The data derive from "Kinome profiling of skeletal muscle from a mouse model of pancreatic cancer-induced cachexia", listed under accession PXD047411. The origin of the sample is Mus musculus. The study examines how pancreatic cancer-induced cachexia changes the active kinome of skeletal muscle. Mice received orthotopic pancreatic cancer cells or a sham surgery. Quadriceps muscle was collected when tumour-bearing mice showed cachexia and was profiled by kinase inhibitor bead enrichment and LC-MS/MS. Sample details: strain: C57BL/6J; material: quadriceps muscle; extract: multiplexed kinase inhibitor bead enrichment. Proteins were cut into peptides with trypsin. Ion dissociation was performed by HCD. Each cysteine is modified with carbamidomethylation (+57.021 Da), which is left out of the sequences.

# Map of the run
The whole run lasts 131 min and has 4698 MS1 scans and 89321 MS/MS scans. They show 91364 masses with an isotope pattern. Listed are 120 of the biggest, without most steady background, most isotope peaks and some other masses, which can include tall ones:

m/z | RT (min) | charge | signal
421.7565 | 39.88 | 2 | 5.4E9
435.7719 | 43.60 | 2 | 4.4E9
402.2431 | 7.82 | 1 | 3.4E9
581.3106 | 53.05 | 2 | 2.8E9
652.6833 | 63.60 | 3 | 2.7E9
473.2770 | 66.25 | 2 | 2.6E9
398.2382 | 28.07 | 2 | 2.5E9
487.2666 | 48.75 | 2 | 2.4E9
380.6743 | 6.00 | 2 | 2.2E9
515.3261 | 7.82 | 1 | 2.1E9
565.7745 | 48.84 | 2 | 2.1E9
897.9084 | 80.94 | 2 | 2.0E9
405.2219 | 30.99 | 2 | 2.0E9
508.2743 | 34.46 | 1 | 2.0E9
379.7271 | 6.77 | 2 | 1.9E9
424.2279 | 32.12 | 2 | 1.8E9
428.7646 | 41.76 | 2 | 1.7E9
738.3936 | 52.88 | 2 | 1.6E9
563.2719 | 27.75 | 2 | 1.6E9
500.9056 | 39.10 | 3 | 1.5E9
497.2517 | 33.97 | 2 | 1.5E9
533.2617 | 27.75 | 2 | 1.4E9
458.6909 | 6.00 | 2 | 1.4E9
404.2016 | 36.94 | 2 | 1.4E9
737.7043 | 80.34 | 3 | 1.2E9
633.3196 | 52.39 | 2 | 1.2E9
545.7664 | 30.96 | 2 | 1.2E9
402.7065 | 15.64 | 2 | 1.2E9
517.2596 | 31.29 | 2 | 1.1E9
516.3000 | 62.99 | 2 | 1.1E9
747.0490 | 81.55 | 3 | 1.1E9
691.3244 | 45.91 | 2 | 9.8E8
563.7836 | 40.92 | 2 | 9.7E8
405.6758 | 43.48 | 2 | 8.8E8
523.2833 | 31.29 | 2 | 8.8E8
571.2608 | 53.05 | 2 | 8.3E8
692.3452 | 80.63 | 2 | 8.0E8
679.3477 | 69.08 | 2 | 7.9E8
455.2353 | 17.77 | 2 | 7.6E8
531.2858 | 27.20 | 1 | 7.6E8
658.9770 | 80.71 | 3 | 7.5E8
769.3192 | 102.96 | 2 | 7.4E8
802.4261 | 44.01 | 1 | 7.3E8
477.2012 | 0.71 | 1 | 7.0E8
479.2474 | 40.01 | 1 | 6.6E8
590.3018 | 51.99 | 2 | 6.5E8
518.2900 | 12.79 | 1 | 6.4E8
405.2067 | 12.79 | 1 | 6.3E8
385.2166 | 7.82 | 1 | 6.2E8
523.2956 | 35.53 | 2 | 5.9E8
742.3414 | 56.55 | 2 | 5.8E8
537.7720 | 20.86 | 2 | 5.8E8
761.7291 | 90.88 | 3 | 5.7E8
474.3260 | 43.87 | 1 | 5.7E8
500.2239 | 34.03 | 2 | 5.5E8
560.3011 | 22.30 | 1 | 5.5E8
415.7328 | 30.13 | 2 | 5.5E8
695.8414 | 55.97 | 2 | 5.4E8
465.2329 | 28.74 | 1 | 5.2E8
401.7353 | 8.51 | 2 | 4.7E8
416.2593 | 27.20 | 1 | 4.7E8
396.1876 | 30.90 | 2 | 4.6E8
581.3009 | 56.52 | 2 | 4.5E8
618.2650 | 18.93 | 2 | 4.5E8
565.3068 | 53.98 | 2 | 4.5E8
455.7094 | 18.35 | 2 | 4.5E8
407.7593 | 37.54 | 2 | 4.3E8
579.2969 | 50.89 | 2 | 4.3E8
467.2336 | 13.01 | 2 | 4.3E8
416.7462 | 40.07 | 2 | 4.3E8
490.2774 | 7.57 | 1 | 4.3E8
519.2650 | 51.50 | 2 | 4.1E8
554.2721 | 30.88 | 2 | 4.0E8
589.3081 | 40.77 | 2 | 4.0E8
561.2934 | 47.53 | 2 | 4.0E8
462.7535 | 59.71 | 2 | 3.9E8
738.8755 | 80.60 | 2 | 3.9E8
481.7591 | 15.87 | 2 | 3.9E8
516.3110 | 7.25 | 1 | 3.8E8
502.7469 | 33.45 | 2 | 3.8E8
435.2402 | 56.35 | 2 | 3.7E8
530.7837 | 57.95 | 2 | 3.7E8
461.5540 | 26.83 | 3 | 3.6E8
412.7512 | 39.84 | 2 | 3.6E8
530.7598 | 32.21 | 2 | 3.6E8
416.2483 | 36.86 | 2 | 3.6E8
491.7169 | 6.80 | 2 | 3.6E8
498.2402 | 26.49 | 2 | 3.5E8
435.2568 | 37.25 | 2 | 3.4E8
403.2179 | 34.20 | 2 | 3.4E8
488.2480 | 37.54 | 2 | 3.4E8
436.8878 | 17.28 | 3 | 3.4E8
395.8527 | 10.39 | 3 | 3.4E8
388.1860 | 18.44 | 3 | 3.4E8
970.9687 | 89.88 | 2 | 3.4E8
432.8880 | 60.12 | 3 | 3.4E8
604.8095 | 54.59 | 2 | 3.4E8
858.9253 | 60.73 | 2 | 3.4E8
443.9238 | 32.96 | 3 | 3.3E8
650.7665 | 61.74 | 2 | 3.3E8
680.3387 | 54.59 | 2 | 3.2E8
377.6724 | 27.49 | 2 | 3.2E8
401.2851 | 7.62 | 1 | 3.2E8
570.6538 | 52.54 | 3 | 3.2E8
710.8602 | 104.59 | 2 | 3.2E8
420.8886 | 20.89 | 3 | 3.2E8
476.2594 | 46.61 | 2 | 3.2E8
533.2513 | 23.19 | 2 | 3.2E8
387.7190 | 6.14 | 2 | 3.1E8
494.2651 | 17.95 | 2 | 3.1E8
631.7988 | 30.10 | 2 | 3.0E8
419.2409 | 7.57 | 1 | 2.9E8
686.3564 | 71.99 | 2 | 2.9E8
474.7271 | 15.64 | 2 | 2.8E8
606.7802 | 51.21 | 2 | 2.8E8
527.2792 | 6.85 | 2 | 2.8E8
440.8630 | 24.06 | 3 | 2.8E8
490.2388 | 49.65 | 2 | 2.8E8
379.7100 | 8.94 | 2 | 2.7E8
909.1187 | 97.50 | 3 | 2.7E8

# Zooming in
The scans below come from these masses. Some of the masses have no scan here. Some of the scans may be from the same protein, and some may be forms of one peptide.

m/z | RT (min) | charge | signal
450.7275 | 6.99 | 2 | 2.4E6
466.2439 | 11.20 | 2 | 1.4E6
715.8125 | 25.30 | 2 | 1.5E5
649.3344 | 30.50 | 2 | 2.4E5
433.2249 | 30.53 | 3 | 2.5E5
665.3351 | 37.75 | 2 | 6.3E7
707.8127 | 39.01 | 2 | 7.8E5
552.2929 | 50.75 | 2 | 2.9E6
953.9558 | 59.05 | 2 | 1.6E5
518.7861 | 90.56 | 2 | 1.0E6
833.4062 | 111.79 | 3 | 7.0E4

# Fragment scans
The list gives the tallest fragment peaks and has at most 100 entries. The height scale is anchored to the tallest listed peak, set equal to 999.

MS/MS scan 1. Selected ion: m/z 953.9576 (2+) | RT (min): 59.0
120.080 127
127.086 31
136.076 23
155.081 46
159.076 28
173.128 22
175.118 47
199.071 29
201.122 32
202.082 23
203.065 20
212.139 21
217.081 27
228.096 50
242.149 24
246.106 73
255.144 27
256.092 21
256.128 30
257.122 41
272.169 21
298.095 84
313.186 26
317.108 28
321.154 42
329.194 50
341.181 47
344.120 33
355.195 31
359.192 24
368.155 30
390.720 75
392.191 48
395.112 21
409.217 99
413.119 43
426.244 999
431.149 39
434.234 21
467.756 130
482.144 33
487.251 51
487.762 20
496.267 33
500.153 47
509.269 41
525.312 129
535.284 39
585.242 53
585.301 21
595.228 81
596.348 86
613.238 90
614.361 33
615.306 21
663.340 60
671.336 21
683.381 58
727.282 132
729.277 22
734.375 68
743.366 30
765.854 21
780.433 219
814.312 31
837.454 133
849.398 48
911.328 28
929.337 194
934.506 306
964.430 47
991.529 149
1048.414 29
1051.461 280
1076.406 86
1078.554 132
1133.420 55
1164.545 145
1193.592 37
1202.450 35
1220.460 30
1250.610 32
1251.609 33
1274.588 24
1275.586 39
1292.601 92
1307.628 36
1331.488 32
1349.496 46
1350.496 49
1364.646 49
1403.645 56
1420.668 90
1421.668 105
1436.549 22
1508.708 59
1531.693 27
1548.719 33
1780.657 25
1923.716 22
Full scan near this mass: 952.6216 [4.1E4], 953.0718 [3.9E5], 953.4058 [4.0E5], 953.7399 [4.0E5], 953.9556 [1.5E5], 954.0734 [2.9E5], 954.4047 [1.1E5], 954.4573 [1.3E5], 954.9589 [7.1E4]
Interpretation: SASLQQQISDDAGATTSAR, very strong
Fragment matches:
mz,ion
175.118,y1
434.234,y4
535.284,y5
663.340,y7
734.375,y8
849.398,y9
964.430,y10
1051.461,y11
1164.545,y12
1292.601,y13
1420.668,y14
1548.719,y15
159.076,b2
246.106,b3
359.192,b4
487.251,b5
615.306,b6
743.366,b7
1274.588,y13-H2O
1275.586,y13-NH3
1403.645,y14-NH3
1531.693,y15-NH3
765.854,y15-H2O++
228.096,b3-H2O
341.181,b4-H2O
Further peaks fit a co-eluting peptide: HCDSINSDFGSESGGGGDSGPGPSAVPGPR, charge 3, m/z 953.07; its peaks: y2 272.169, b2 298.095, y3 329.194, b3 413.119, y4 426.244, b4 500.153, y5 525.312, y6 596.348, b5 613.238, y7 683.381, b6 727.282, y8 780.433, b7 814.312, y9 837.454, b8 929.337, y10 934.506, y11 991.529, b9 1076.406, y12 1078.554, b10 1133.420, y13 1193.592, b11 1220.460, y14 1250.610, y15 1307.628, b12 1349.496, y16 1364.646, y17 1421.668, y18 1508.708

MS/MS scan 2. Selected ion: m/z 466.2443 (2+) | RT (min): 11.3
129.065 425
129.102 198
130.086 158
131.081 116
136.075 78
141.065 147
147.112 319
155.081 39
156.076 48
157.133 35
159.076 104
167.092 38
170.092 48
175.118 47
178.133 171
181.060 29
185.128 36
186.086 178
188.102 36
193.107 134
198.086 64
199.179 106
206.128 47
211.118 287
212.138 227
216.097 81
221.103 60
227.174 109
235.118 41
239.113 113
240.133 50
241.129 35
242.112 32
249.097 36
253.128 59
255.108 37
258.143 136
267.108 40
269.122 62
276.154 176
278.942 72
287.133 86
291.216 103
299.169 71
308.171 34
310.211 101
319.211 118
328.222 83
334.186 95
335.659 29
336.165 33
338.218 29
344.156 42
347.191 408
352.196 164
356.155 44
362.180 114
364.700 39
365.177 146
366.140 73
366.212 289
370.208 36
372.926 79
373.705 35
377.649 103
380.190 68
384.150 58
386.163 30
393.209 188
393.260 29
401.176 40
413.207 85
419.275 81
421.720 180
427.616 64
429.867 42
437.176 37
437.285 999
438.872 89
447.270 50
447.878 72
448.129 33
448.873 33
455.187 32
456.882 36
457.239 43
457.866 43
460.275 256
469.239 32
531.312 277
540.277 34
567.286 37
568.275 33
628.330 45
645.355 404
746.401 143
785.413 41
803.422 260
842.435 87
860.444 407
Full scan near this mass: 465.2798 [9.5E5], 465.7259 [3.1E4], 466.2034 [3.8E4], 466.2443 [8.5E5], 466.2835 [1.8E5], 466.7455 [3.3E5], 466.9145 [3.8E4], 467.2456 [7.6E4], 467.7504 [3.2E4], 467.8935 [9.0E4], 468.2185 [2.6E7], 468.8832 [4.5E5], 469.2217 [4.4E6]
Interpretation: AGGTNALAEK, very strong
Fragment matches:
mz,ion
147.112,y1
276.154,y2
347.191,y3
460.275,y4
531.312,y5
645.355,y6
746.401,y7
373.705,y7++
803.422,y8
860.444,y9
129.065,b2
186.086,b3
287.133,b4
401.176,b5
129.102,y1-H2O
130.086,y1-NH3
258.143,y2-H2O
628.330,y6-NH3
364.700,y7-H2O++
785.413,y8-H2O
393.209,y8-H2O++
842.435,y9-H2O
421.720,y9-H2O++
269.122,b4-H2O
384.150,b5-NH3
455.187,b6-NH3
567.286,b7-H2O
568.275,b7-NH3
457.239,precursor-H2O++
131.081,GT-CO internal
141.065,GT-H2O internal
157.133,AL-CO internal
159.076,GT internal
185.128,AL internal
188.102,TN-CO internal
198.086,TN-H2O internal
216.097,TN internal
299.169,NAL internal
344.156,GTNA internal
370.208,NALA internal

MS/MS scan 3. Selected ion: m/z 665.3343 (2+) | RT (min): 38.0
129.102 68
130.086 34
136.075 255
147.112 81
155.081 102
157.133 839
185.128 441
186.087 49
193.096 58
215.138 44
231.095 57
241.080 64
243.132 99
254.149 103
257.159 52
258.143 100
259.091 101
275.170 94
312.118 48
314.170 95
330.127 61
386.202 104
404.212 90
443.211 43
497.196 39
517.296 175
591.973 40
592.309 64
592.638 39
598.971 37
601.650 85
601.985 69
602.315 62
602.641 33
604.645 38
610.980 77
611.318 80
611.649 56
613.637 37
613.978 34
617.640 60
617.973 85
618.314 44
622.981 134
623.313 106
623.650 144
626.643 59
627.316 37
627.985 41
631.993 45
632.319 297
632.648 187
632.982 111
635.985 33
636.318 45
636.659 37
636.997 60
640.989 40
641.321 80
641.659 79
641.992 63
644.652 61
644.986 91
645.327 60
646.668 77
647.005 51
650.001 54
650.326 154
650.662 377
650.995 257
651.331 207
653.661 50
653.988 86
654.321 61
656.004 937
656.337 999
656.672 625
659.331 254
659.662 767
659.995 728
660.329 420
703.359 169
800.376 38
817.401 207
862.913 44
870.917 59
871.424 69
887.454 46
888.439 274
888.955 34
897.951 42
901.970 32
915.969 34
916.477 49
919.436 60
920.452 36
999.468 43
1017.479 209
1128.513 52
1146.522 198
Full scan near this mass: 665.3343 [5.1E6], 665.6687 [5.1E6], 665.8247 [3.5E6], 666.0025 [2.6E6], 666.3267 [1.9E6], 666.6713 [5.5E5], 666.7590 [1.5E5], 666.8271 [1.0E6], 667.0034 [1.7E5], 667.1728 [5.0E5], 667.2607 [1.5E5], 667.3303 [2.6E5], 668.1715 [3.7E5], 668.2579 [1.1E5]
Interpretation: ALQEANADLEQK, very strong
Fragment matches:
mz,ion
147.112,y1
275.170,y2
404.212,y3
517.296,y4
632.319,y5
703.359,y6
817.401,y7
888.439,y8
1017.479,y9
185.128,b2
129.102,y1-H2O
130.086,y1-NH3
257.159,y2-H2O
258.143,y2-NH3
386.202,y3-H2O
800.376,y7-NH3
999.468,y9-H2O
1128.513,y10-NH3
157.133,a2

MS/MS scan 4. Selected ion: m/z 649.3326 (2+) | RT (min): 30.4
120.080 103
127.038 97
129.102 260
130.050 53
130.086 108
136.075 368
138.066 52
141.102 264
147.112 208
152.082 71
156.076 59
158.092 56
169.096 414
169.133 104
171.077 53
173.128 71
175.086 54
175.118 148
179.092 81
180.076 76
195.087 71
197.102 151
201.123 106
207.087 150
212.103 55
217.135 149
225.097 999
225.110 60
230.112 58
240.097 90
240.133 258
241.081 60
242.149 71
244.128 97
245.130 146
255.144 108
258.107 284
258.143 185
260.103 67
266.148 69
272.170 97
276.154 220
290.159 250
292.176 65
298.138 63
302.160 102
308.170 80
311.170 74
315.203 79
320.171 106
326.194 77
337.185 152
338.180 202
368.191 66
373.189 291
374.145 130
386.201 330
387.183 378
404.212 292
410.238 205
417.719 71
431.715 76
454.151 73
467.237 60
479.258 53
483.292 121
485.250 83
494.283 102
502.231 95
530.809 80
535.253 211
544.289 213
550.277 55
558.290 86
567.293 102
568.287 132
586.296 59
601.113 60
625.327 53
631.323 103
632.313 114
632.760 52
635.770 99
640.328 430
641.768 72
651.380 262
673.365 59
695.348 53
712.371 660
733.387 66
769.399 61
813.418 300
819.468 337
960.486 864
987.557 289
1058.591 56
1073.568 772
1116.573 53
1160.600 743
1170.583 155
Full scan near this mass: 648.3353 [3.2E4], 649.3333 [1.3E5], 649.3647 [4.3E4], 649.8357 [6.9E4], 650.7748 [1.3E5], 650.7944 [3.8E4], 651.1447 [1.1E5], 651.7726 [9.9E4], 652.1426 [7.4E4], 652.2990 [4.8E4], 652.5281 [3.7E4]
Interpretation: HSIFTPQTNPR, very strong
Fragment matches:
mz,ion
175.118,y1
272.170,y2
712.371,y6
813.418,y7
960.486,y8
1073.568,y9
1160.600,y10
225.097,b2
338.180,b3
485.250,b4
586.296,b5
158.092,y1-NH3
255.144,y2-NH3
695.348,y6-NH3
207.087,b2-H2O
320.171,b3-H2O
467.237,b4-H2O
568.287,b5-H2O
197.102,a2
640.328,precursor-H2O++
120.080,immonium F

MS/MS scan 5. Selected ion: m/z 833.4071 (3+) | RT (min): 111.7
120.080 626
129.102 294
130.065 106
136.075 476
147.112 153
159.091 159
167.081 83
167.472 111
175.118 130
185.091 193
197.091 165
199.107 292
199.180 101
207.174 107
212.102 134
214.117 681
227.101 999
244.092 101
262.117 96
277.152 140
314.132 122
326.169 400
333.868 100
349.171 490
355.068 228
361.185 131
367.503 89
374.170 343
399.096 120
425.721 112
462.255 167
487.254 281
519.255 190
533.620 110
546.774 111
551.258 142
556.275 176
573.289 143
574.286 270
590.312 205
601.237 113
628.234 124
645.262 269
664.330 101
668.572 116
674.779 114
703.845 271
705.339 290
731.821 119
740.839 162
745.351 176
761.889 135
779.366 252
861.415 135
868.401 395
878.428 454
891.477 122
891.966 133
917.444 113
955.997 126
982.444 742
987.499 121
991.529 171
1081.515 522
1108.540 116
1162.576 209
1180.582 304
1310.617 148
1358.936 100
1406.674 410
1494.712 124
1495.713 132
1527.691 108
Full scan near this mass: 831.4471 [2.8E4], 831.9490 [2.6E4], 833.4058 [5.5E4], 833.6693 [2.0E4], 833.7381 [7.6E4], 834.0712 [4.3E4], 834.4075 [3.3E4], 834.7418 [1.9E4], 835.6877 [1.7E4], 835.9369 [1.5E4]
Interpretation: VNFGTPEFLSPEVVNYDQISDK, very strong
Fragment matches:
mz,ion
147.112,y1
349.171,y3
462.255,y4
590.312,y5
705.339,y6
868.401,y7
982.444,y8
1081.515,y9
1180.582,y10
1406.674,y12
703.845,y12++
214.117,b2
361.185,b3
519.255,b5
745.351,b7
129.102,y1-H2O
573.289,y5-NH3
1162.576,y10-H2O
197.091,b2-NH3
987.499,b9-H2O
167.081,SP-H2O internal
185.091,SP internal
199.107,TP internal
227.101,PE internal
244.092,DQ internal
262.117,NF internal
314.132,SPE internal
326.169,PEV internal
374.170,PEF internal
487.254,PEFL internal
574.286,PEFLS internal
120.080,immonium F
136.075,immonium Y

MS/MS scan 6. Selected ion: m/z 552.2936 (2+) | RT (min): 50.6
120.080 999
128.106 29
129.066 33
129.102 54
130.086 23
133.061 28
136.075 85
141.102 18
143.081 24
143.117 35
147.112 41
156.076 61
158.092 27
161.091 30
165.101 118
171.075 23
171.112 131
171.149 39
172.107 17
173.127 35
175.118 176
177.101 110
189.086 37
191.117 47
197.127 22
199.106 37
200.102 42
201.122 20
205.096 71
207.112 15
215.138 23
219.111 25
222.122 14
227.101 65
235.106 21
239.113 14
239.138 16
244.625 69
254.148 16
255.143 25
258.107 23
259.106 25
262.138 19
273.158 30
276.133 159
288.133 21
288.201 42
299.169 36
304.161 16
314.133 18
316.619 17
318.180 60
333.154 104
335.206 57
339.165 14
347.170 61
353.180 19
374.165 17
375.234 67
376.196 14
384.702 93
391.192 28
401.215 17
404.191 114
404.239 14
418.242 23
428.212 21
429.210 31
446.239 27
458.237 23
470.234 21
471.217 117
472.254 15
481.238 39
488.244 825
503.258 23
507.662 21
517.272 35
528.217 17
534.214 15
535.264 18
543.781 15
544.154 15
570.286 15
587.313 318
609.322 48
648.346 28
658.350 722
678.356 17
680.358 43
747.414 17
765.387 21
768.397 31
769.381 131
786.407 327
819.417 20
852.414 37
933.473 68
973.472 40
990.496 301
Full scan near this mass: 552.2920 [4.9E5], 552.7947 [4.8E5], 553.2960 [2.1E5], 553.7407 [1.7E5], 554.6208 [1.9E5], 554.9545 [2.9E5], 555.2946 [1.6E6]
Interpretation: IGFQAVPSER, very strong
Fragment matches:
mz,ion
175.118,y1
304.161,y2
391.192,y3
488.244,y4
587.313,y5
658.350,y6
786.407,y7
933.473,y8
990.496,y9
171.112,b2
318.180,b3
446.239,b4
517.272,b5
158.092,y1-NH3
374.165,y3-NH3
470.234,y4-H2O
471.217,y4-NH3
570.286,y5-NH3
768.397,y7-H2O
769.381,y7-NH3
384.702,y7-H2O++
458.237,y8-H2O++
973.472,y9-NH3
429.210,b4-NH3
143.117,a2
418.242,a4
543.781,precursor-NH3++
172.107,QA-CO internal
177.101,GF-CO internal
197.127,VP internal
200.102,QA internal
205.096,GF internal
276.133,FQ internal
299.169,QAV internal
314.133,PSE internal
333.154,GFQ internal
347.170,FQA internal
404.191,GFQA internal
120.080,immonium F

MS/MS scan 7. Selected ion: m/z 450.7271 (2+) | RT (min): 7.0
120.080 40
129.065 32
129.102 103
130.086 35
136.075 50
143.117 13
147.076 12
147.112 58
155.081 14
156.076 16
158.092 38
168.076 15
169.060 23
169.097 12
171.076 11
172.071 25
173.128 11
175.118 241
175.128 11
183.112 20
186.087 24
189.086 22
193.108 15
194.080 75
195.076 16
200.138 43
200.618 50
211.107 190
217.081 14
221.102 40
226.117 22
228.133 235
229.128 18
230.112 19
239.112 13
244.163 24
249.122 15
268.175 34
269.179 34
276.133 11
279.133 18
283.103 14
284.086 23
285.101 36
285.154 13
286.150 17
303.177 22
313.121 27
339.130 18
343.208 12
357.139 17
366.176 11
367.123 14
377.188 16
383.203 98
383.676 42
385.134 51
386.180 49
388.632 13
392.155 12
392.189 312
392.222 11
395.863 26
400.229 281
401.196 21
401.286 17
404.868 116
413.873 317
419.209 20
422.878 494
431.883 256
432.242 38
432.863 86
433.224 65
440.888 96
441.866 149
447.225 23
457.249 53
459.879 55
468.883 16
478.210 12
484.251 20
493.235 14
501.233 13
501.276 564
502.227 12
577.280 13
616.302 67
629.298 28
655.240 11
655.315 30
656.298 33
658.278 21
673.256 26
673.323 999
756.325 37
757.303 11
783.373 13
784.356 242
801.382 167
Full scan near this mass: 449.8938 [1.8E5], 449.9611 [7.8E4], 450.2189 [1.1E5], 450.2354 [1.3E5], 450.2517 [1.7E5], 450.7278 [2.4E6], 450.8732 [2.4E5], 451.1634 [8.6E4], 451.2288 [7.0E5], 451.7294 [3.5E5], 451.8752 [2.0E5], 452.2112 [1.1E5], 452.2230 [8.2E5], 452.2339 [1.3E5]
Interpretation: VQGDTPQR, very strong
Fragment matches:
mz,ion
175.118,y1
303.177,y2
400.229,y3
501.276,y4
616.302,y5
673.323,y6
801.382,y7
401.196,y7++
228.133,b2
285.154,b3
501.233,b5
158.092,y1-NH3
286.150,y2-NH3
383.203,y3-NH3
484.251,y4-NH3
655.315,y6-H2O
656.298,y6-NH3
783.373,y7-H2O
784.356,y7-NH3
392.189,y7-H2O++
211.107,b2-NH3
200.138,a2
186.087,QG internal
189.086,DT-CO internal
217.081,DT internal
226.117,PQ internal

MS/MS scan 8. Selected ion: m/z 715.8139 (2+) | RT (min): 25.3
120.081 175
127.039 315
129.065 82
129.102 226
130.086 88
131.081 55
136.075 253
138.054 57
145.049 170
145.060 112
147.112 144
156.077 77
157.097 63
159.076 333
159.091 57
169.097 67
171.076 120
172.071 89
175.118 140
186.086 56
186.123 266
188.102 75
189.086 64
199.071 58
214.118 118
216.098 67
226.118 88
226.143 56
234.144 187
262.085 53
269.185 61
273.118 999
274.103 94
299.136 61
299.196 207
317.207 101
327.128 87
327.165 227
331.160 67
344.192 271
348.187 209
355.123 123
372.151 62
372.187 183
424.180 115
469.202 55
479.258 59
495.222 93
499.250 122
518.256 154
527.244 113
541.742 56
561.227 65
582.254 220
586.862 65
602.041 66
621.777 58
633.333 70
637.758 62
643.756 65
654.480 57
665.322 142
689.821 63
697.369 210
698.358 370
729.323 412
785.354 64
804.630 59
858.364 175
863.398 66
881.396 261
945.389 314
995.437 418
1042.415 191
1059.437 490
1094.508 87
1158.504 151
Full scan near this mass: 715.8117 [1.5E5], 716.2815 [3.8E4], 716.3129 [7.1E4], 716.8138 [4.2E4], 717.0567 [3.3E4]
Interpretation: TGNVNSEFSM[Oxidation]NSK, very strong
Fragment matches:
mz,ion
147.112,y1
234.144,y2
348.187,y3
495.222,y4
582.254,y5
729.323,y6
858.364,y7
945.389,y8
1059.437,y9
1158.504,y10
159.076,b2
273.118,b3
372.187,b4
129.102,y1-H2O
130.086,y1-NH3
331.160,y3-NH3
518.256,y5-CH4SO
665.322,y6-CH4SO
881.396,y8-CH4SO
995.437,y9-CH4SO
1042.415,y9-NH3
1094.508,y10-CH4SO
469.202,b5-NH3
131.081,a2
344.192,a4
120.081,immonium F

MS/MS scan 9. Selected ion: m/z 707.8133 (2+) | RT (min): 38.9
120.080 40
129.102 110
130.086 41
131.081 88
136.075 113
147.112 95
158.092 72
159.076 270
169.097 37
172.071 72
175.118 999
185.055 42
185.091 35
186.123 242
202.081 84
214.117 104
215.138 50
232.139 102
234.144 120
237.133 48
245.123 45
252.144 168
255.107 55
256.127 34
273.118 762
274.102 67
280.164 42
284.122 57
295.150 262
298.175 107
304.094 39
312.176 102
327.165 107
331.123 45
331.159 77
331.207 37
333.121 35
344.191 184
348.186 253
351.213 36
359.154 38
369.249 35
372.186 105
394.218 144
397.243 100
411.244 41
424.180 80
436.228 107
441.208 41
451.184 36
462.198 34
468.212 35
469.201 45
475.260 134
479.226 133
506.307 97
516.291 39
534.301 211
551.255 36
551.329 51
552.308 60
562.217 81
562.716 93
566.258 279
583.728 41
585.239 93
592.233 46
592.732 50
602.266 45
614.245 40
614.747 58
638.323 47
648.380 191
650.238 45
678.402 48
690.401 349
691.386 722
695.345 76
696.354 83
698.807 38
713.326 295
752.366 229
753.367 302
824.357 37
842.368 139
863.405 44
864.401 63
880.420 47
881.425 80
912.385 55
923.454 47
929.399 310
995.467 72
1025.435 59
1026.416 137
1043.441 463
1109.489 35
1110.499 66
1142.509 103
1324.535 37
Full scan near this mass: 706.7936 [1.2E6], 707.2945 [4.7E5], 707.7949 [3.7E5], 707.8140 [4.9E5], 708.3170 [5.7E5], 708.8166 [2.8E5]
Against scan 8, this peptide measures about 16.00 Da lighter. Shared peaks include scan 8's b2, b3, b4, y1, y2 and y3. Shifted by that mass: scan 8's y4 to 479.226, y5 to 566.258, y6 to 713.326, y7 to 842.368, y8 to 929.399.
Interpretation: TGNVNSEFSMNSK, very strong
Fragment matches:
mz,ion
147.112,y1
234.144,y2
348.186,y3
479.226,y4
566.258,y5
713.326,y6
842.368,y7
929.399,y8
1043.441,y9
1142.509,y10
159.076,b2
273.118,b3
372.186,b4
129.102,y1-H2O
130.086,y1-NH3
331.159,y3-NH3
462.198,y4-NH3
824.357,y7-H2O
1025.435,y9-H2O
1026.416,y9-NH3
255.107,b3-H2O
469.201,b5-NH3
131.081,a2
245.123,a3
344.191,a4
698.807,precursor-H2O++
331.123,NSE internal
333.121,SMN internal
451.184,SEFS internal
120.080,immonium F
Further peaks fit a co-eluting peptide: DGMDNQGGYGSVGR, charge 2, m/z 706.79; its peaks: y1 175.118, y2 232.139, b3 304.094, y3 331.207, y5 475.260, y6 638.323, y7 695.345, y8 752.366, y9 880.420, y11 1109.489

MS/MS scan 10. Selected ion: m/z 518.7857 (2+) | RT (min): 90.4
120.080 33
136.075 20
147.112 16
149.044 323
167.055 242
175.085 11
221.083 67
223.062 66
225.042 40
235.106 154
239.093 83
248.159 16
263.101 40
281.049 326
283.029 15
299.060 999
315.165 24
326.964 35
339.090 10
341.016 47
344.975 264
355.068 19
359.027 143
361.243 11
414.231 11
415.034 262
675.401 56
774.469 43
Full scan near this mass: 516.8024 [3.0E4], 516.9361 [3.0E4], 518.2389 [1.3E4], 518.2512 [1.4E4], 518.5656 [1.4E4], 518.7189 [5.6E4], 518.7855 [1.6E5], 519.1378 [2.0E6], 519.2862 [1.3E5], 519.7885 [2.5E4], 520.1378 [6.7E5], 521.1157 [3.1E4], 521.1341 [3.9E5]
Interpretation: DFVSNLLTK, strong
Fragment matches:
mz,ion
147.112,y1
248.159,y2
361.243,y3
675.401,y6
774.469,y7
263.101,b2
235.106,a2
120.080,immonium F

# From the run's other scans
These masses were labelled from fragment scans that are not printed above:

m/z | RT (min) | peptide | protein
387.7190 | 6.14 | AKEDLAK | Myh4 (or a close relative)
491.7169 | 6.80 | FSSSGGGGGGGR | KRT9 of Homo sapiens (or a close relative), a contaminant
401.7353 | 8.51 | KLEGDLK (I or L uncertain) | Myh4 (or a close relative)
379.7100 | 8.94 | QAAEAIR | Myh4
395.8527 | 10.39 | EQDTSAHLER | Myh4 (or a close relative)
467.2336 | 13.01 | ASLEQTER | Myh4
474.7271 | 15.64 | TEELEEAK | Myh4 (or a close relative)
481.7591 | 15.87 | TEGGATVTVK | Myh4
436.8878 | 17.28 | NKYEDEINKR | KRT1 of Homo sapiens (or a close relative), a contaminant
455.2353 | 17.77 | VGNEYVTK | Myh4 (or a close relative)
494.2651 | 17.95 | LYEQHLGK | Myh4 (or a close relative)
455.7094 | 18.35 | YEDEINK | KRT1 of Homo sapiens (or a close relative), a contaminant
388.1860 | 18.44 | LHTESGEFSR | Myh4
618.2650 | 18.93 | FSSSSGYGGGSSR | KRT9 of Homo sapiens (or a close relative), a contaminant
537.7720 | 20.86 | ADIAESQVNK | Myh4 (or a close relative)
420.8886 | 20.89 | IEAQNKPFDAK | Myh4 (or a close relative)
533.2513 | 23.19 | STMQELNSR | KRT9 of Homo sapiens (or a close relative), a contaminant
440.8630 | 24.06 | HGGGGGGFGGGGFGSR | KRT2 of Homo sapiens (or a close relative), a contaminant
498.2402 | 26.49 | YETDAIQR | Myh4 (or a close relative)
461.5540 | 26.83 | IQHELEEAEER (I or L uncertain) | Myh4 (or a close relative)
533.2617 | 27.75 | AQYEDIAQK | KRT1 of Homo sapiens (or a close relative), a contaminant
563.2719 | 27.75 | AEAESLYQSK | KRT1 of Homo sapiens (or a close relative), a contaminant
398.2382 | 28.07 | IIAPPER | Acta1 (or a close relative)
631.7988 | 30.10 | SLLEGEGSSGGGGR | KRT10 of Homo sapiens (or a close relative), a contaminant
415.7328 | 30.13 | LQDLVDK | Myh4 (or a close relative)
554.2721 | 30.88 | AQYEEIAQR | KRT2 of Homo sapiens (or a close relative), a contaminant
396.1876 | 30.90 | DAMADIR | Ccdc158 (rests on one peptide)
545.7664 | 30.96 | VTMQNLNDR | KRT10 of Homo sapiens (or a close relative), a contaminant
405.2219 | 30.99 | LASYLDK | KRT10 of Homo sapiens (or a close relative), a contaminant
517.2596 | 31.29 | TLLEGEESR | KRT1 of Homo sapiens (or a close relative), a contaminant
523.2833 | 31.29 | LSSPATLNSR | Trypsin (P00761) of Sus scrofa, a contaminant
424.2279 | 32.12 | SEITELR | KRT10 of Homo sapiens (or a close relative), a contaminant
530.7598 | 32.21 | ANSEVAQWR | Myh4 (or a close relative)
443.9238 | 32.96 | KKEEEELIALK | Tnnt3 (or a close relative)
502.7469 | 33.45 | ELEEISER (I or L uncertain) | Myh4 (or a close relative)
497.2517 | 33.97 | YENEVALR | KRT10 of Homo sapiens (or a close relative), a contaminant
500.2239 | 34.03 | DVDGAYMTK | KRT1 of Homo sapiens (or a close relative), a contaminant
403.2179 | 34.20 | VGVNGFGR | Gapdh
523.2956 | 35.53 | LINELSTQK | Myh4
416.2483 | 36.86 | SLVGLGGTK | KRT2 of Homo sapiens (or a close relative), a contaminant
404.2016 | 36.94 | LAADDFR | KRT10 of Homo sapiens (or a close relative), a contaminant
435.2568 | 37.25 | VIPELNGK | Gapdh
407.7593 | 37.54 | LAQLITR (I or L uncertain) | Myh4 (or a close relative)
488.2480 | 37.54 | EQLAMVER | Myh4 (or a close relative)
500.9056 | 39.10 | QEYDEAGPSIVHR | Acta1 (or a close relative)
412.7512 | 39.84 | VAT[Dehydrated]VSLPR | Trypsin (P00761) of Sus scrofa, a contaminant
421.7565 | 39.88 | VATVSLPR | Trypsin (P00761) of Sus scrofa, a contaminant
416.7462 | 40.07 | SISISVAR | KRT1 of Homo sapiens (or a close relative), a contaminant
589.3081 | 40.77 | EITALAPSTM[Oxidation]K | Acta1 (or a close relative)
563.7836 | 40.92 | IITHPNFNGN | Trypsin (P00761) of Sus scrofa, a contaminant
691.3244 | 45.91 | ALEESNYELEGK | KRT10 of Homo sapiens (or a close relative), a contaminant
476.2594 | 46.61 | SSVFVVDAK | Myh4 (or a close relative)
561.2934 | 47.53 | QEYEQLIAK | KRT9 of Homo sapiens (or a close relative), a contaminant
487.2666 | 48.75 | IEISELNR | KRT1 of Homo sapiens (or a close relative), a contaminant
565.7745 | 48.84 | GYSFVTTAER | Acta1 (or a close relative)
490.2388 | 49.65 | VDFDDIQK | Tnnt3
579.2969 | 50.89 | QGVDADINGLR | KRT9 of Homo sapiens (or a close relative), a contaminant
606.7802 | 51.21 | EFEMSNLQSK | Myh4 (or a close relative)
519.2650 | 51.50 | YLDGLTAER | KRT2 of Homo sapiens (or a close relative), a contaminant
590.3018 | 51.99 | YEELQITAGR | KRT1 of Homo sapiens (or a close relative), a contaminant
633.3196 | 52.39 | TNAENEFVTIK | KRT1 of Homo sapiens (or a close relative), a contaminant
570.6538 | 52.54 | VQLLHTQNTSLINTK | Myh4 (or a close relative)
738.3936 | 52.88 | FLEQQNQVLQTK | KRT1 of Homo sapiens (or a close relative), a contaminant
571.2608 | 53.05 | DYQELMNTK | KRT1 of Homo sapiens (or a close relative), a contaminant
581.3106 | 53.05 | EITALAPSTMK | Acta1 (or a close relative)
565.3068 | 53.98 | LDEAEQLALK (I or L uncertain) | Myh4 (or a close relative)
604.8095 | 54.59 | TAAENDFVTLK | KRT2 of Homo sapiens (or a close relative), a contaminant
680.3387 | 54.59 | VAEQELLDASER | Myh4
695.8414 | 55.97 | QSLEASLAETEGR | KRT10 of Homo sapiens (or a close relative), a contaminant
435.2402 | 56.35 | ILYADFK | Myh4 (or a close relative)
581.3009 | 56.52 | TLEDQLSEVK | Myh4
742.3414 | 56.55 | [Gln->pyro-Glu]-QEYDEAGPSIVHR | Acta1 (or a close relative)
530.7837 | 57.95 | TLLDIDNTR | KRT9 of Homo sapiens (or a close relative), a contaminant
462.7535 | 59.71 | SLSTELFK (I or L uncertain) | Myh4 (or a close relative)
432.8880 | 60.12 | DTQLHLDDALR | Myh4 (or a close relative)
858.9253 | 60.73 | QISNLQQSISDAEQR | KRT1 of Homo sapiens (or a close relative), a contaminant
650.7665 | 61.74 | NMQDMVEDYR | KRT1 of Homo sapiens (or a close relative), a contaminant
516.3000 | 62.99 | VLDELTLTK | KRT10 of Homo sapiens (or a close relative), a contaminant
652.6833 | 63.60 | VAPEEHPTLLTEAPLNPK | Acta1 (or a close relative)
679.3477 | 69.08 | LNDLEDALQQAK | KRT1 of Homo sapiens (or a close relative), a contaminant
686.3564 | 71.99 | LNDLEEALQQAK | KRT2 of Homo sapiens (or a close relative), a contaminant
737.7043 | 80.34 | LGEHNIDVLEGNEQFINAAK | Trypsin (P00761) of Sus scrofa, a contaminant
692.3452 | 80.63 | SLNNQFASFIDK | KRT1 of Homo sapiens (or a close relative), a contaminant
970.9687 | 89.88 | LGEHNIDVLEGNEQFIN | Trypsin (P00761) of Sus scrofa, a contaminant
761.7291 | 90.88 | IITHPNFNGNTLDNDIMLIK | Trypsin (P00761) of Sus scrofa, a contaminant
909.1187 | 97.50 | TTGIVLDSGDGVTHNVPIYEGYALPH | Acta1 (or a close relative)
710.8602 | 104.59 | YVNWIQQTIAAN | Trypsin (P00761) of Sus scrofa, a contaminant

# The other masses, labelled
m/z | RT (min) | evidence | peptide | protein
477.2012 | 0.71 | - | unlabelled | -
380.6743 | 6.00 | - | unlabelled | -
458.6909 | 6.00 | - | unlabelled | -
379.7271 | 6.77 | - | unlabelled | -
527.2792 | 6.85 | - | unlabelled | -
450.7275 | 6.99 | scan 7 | VQGDTPQR | Mylk2
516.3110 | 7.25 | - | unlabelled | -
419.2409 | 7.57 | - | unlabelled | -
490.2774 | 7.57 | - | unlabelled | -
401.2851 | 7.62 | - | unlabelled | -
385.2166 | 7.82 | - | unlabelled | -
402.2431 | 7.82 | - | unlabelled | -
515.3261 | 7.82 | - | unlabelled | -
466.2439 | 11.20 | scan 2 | AGGTNALAEK | Mylk2
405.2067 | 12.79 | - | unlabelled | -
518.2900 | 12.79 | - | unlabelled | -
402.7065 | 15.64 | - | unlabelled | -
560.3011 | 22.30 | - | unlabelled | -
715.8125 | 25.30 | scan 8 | TGNVNSEFSM[Oxidation]NSK | Mylk2
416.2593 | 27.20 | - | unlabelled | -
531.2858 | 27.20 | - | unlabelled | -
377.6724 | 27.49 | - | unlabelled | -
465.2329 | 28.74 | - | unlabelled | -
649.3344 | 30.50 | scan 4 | HSIFTPQTNPR | Plg
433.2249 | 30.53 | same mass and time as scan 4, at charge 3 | HSIFTPQTNPR | Plg
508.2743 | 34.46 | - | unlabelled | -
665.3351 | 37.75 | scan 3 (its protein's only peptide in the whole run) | ALQEANADLEQK | Krt25 (or a close relative), a contaminant (rests on one peptide)
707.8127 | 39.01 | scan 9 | TGNVNSEFSMNSK | Mylk2
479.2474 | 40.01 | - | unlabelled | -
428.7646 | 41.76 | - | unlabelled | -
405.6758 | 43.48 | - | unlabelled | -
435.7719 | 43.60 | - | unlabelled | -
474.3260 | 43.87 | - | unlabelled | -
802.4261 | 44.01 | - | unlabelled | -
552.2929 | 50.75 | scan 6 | IGFQAVPSER | Mylk2
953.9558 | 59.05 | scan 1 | SASLQQQISDDAGATTSAR | -
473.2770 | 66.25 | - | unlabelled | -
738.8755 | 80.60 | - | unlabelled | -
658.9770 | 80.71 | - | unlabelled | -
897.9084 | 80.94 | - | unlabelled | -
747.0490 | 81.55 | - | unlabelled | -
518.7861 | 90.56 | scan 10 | DFVSNLLTK | Mylk2
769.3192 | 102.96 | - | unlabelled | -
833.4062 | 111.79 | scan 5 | VNFGTPEFLSPEVVNYDQISDK | Mylk2

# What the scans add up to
- Scans 2, 5, 6, 7, 8, 9 and 10: 6 peptides of Myosin light chain kinase 2, skeletal/cardiac muscle (Mylk2, Q8VCR8). These scans cover residues 211-220, 237-254, 293-305, 458-479 and 532-540 of its 613 residues.